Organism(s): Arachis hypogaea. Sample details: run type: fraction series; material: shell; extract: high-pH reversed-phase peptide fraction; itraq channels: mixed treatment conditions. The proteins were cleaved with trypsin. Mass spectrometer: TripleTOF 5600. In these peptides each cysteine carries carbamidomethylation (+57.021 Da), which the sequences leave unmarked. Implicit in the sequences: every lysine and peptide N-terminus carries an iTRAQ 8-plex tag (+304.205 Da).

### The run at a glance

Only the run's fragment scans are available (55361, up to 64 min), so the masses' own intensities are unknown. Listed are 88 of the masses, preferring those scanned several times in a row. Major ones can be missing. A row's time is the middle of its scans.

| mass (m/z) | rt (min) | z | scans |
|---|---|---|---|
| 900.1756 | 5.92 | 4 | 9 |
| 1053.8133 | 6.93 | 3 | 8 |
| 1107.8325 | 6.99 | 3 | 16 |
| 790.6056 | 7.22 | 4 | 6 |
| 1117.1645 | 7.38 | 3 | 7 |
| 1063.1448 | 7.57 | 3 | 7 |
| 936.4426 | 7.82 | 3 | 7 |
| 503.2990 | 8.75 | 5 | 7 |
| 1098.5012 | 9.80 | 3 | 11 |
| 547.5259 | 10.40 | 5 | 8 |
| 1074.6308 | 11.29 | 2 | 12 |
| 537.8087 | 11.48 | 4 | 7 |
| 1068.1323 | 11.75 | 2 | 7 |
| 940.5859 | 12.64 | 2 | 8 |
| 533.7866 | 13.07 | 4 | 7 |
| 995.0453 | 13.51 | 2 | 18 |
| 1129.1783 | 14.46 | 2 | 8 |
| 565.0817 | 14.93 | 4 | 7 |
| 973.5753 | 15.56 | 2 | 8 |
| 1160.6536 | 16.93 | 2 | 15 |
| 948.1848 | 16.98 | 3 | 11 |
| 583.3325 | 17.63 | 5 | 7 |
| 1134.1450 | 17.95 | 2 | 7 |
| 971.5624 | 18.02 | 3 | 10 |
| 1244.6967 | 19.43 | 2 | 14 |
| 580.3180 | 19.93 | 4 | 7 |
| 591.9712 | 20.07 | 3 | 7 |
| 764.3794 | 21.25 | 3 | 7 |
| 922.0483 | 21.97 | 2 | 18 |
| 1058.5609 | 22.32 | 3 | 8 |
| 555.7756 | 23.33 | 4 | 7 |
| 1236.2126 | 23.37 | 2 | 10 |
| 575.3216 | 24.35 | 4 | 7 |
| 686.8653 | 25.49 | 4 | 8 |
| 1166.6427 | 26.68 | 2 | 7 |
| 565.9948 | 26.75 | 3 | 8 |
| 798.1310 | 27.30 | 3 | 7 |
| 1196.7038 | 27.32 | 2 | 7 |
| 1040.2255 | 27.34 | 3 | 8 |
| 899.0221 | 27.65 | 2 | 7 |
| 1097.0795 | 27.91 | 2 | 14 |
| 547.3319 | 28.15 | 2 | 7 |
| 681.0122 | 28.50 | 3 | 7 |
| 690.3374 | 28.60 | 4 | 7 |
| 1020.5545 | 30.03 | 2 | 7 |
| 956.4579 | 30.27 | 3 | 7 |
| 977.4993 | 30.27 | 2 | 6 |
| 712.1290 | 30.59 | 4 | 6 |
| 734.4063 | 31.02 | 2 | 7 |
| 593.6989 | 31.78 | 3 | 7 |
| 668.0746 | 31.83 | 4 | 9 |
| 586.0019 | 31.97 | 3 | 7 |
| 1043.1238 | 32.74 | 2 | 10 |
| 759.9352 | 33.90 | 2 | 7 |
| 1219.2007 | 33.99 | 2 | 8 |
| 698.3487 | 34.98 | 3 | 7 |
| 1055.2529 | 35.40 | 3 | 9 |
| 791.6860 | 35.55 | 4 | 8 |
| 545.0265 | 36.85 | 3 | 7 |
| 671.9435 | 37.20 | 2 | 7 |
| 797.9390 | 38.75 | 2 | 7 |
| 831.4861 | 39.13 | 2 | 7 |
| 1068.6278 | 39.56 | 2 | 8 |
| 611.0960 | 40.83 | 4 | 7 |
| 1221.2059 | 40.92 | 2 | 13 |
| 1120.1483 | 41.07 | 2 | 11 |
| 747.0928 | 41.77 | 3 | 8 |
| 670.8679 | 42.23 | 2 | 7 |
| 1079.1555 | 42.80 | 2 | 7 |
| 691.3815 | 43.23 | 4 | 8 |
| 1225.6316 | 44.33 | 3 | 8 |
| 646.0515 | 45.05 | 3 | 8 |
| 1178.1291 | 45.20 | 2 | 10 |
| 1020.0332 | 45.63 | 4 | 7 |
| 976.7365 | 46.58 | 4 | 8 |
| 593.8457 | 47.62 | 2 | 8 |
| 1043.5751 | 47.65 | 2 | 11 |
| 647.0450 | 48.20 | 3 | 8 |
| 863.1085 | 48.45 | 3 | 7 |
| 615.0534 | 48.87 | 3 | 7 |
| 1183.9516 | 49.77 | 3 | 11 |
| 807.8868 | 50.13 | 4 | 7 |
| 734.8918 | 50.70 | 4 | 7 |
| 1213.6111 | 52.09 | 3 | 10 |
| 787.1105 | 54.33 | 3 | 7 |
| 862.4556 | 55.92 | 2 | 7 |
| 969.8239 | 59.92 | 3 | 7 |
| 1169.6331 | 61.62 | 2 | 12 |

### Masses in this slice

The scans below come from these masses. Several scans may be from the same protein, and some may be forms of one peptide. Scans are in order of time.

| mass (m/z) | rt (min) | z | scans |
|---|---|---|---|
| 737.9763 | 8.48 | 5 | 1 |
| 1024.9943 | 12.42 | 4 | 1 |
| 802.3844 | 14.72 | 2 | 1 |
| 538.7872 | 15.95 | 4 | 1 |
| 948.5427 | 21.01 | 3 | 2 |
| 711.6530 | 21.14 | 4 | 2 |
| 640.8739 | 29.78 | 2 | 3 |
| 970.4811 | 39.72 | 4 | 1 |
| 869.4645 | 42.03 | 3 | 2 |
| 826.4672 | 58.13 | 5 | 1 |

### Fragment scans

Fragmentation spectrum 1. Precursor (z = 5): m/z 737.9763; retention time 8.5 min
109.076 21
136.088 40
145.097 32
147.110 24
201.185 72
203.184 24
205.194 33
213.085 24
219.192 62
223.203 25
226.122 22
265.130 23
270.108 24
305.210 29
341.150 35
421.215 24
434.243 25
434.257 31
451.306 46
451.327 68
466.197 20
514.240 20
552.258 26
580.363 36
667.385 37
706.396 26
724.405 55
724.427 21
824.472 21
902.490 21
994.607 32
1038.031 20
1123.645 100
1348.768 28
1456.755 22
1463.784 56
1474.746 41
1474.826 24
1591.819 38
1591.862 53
Ions assigned: 451.327 y1 +K, 580.363 y2 +E, 667.385 y3 +S, 724.405 y4 +G, 434.257 b1 +E, 994.607 b3 +QK, 1123.645 b4 +E, 1348.768 b6 +PQ, 1463.784 b7 +D, 1591.862 b8 +Q, 1038.031 b13++, 706.396 y4-H2O, 270.108 internal PDG, 305.210 tag ion
Proposed peptide: EQKEPQDQPDGVDVNNATSETAGSEK, high, 90%
From: Uncharacterized protein (Ahy_A01g000346, A0A445EJZ3)

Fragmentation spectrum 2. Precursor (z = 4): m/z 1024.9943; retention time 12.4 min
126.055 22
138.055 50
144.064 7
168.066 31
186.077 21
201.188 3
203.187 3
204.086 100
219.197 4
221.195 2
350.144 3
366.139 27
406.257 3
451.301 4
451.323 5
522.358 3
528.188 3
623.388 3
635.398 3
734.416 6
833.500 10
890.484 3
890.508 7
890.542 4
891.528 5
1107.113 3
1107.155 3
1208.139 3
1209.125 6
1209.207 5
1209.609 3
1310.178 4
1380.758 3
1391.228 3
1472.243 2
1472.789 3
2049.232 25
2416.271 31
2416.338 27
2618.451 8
Ions assigned: 451.323 y1 +K, 522.358 y2 +A, 1380.758 y11, 406.257 b1 +T, 833.500 b5, 890.508 b6 +G, 138.055 HexNAc fragment oxonium, 144.064 HexNAc fragment oxonium, 168.066 HexNAc-2H2O oxonium, 186.077 HexNAc-H2O oxonium, 204.086 HexNAc oxonium, 366.139 HexHexNAc oxonium, 528.188 Hex2HexNAc oxonium, 1107.113 Y0++, 1310.178 Y2++, 1391.228 Y3++, 1472.243 Y4++, 2416.338 Y1
Proposed peptide: TLTNVGPPGTYNATAK, glycosylated (about 1882 Da of glycan, composition uncertain), taking the precursor as the M+2 isotope peak, high, 90%
From: non-specific serine/threonine protein kinase (Ahy_B04g073476, A0A444ZQI3)

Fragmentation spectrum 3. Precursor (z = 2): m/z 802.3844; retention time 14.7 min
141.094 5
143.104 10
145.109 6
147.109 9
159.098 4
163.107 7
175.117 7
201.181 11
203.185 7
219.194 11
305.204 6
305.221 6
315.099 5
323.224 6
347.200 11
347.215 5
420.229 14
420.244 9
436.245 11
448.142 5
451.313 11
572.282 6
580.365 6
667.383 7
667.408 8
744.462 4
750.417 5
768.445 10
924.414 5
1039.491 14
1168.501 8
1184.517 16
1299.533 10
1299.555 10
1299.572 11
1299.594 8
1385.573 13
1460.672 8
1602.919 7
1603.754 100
Ions assigned: 175.117 y1 +R, 347.200 y3 +AT, 1168.501 y10, 436.245 b1 +M, 924.414 b5
Proposed peptide: METEEAFDATR, high, 90%
From: Protein transport protein SEC23 (Ahy_A04g021501, A0A445DKM5)

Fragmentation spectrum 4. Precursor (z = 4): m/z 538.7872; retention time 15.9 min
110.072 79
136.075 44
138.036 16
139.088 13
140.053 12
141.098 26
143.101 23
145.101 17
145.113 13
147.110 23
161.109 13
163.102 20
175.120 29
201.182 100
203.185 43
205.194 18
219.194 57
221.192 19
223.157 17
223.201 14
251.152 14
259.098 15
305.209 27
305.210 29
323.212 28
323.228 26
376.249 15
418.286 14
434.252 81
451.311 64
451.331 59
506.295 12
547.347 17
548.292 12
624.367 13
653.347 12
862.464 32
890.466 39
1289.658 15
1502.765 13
Ions assigned: 451.311 y1 +K, 434.252 b1 +E, 547.347 b2 +I, 110.072 imm H, 305.210 tag ion
Proposed peptide: EITEEDDLSHLDK, high, 90%
From: Uncharacterized protein (Ahy_A05g021717, A0A445CY80)

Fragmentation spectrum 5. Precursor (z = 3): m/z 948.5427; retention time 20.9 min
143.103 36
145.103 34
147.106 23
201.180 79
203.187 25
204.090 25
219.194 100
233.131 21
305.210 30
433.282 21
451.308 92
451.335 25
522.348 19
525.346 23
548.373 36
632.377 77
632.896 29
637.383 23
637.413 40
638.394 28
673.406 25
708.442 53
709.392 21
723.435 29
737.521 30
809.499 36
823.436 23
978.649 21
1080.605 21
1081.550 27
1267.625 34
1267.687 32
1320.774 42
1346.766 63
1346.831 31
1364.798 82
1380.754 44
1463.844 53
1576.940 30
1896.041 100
Ions assigned: 708.442 y3 +AWK, 1380.754 y10, 737.521 b1 +K, 632.377 b7++, 1364.798 b8 +T, 1463.844 b9 +V, 1576.940 b10 +I, 1346.766 b8-H2O, 723.435 b9-H2O++, 305.210 tag ion
Proposed peptide: KGPSVADTVIGEGNTTAWK, high, 90%
From: Protein transport protein SEC23 (Ahy_A04g021501, A0A445DKM5)

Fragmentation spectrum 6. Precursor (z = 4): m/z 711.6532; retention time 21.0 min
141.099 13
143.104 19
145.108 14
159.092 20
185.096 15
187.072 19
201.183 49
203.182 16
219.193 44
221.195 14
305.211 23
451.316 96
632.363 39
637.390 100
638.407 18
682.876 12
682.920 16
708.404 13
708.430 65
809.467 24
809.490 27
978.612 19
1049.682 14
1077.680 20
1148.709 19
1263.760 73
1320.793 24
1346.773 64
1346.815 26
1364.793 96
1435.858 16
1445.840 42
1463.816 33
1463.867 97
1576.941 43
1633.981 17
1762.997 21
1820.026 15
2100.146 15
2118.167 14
Same neutral mass as scan 5, at another charge and at about the same time. Shared peaks include scan 5's b7++, b8, b9, b10 and y3.
Ions assigned: 451.316 y1 +K, 637.390 y2 +W, 708.430 y3 +A, 809.490 y4 +T, 978.612 b4, 1077.680 b5 +V, 1148.709 b6 +A, 1263.760 b7 +D, 632.363 b7++, 1364.793 b8 +T, 1463.867 b9 +V, 1576.941 b10 +I, 1633.981 b11 +G, 1762.997 b12 +E, 1820.026 b13 +G, 1346.773 b8-H2O, 1445.840 b9-H2O, 2118.167 b16-H2O, 1049.682 a5, 1435.858 a9, 187.072 internal AD, 159.092 imm W, 305.211 tag ion
Proposed peptide: KGPSVADTVIGEGNTTAWK, very high, 99%
From: Protein transport protein SEC23 (Ahy_A04g021501, A0A445DKM5)

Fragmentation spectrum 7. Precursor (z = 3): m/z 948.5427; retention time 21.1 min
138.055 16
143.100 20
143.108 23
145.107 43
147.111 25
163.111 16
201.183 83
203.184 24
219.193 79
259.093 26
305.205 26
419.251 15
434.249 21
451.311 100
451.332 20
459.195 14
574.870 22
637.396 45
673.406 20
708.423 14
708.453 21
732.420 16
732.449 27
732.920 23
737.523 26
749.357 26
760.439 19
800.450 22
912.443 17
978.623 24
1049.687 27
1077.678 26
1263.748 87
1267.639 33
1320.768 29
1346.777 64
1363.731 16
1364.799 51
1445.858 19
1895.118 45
Same neutral mass as scan 6, at another charge and at about the same time. Recurring here: scan 6's b4, b5, b7, b8, y1, y2 and y3.
Ions assigned: 451.311 y1 +K, 637.396 y2 +W, 708.423 y3 +A, 1267.639 y9, 737.523 b1 +K, 978.623 b4 +GPS, 1077.678 b5 +V, 574.870 b6++ +A, 1263.748 b7 +D, 1364.799 b8 +T, 732.449 b9++ +V, 1363.731 y10-NH3, 1346.777 b8-H2O, 1445.858 b9-H2O, 1049.687 a5
Proposed peptide: KGPSVADTVIGEGNTTAWK, very high, 99%
From: Protein transport protein SEC23 (Ahy_A04g021501, A0A445DKM5)

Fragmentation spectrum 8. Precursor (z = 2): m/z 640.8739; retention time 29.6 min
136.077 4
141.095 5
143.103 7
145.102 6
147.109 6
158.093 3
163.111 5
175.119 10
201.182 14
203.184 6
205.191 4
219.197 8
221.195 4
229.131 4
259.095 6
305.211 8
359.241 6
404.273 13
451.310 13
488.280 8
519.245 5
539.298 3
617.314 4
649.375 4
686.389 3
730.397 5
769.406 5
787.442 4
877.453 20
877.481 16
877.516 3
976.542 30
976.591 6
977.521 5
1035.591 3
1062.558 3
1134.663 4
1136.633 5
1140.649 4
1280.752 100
Ions assigned: 175.119 y1 +R, 359.241 y3 +IA, 488.280 y4 +E, 617.314 y5 +E, 730.397 y6 +L, 877.481 y7 +F, 404.273 b1 +V, 1035.591 b6, 158.093 y1-NH3, 229.131 y2-NH3, 305.211 tag ion
Proposed peptide: VFLEEIAR, very high, 99%
From: UDP-glucose 4-epimerase (Ahy_B03g064029, A0A444ZYH1)

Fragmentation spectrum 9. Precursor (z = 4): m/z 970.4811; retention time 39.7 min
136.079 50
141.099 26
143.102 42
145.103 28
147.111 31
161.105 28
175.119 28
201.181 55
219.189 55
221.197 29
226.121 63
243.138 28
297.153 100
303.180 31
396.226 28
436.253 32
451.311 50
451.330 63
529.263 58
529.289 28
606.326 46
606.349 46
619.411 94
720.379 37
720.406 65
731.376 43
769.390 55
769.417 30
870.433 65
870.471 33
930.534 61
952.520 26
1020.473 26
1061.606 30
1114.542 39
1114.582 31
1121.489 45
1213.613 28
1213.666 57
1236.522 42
Ions assigned: 175.119 y1 +R, 303.180 y2 +Q, 529.263 y4 +PE, 731.376 y6 +TT, 1020.473 y9 +SSD, 1121.489 y10 +T, 1236.522 y11 +D, 606.349 b3 +ETA, 769.390 b4 +Y, 1114.582 b7 +TPF, 396.226 internal VPQA
Proposed peptide: ETAYTPFVPQAVLPSSYTASEVDTSSDTTPEQR, high, 90%
From: t-SNARE coiled-coil homology domain-containing protein (Ahy_A01g003737, A0A445ETQ0)

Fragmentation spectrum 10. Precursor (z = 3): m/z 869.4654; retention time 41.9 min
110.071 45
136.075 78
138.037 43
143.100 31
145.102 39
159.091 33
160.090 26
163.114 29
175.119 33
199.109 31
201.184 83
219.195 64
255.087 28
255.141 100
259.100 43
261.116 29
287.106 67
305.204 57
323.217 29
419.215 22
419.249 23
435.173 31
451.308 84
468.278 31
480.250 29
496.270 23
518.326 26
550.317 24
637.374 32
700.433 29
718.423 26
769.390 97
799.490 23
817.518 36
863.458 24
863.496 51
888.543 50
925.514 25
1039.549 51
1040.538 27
Ions assigned: 637.374 y3 +ADK, 419.249 b1 +N, 518.326 b2 +V, 817.518 b5 +LSV, 888.543 b6 +A, 700.433 b4-H2O, 799.490 b5-H2O, 863.458 prec-H2O+++, 136.075 imm Y
Proposed peptide: NVLSVAIETDYSFPEADK, moderate, 75%
From: 60S acidic ribosomal protein P0 (Ahy_B07g087898, A0A444YD77), if the peptide is right

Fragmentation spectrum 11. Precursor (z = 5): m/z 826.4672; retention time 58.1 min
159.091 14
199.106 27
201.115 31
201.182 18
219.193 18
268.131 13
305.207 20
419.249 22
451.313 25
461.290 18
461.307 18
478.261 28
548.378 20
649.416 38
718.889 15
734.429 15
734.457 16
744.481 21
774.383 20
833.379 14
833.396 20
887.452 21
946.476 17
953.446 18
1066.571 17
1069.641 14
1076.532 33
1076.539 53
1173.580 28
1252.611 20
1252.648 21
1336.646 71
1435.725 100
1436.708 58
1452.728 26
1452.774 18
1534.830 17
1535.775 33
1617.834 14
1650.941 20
Ions assigned: 451.313 y1 +K, 649.416 y3 +PT, 461.307 b2 +VG, 744.481 b5 +LVA, 1069.641 b8 +PID, 305.207 tag ion
Proposed peptide: VGLVAPIDVVVPPGNTGLDPSQTSFFQVLNIPTK, low, 60%
From: 60S acidic ribosomal protein P0 (Ahy_B07g087898, A0A444YD77), if the peptide is right

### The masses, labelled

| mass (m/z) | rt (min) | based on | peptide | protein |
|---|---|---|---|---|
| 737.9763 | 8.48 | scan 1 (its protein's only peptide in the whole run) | EQKEPQDQPDGVDVNNATSETAGSEK | Uncharacterized protein (A0A445EJZ3) (rests on one peptide) |
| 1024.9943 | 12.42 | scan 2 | TLTNVGPPGTYNATAK carrying about 1882 Da of N-glycan of unsettled composition, taking the precursor as the M+2 isotope peak | non-specific serine/threonine protein kinase (A0A444ZQI3) |
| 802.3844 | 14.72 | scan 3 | METEEAFDATR | Protein transport protein SEC23 (A0A445DKM5) |
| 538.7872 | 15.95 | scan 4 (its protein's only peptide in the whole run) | EITEEDDLSHLDK | Uncharacterized protein (A0A445CY80) (rests on one peptide) |
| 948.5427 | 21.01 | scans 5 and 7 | KGPSVADTVIGEGNTTAWK | Protein transport protein SEC23 (A0A445DKM5) |
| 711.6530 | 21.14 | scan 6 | KGPSVADTVIGEGNTTAWK | Protein transport protein SEC23 (A0A445DKM5) |
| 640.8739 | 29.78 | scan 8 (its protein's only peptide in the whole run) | VFLEEIAR | UDP-glucose 4-epimerase (A0A444ZYH1) (rests on one peptide) |
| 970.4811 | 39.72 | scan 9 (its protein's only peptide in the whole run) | ETAYTPFVPQAVLPSSYTASEVDTSSDTTPEQR | t-SNARE coiled-coil homology domain-containing protein (A0A445ETQ0) (rests on one peptide) |
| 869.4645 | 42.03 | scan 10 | NVLSVAIETDYSFPEADK (uncertain) | 60S acidic ribosomal protein P0 (A0A444YD77), if the peptide is right |
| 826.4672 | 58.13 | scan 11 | VGLVAPIDVVVPPGNTGLDPSQTSFFQVLNIPTK (uncertain) | 60S acidic ribosomal protein P0 (A0A444YD77), if the peptide is right |

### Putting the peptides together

- Scans 3, 5, 6 and 7: 2 peptides of Protein transport protein SEC23 (Ahy_A04g021501, A0A445DKM5). These scans cover residues 441-459 and 548-558 of its 776 residues.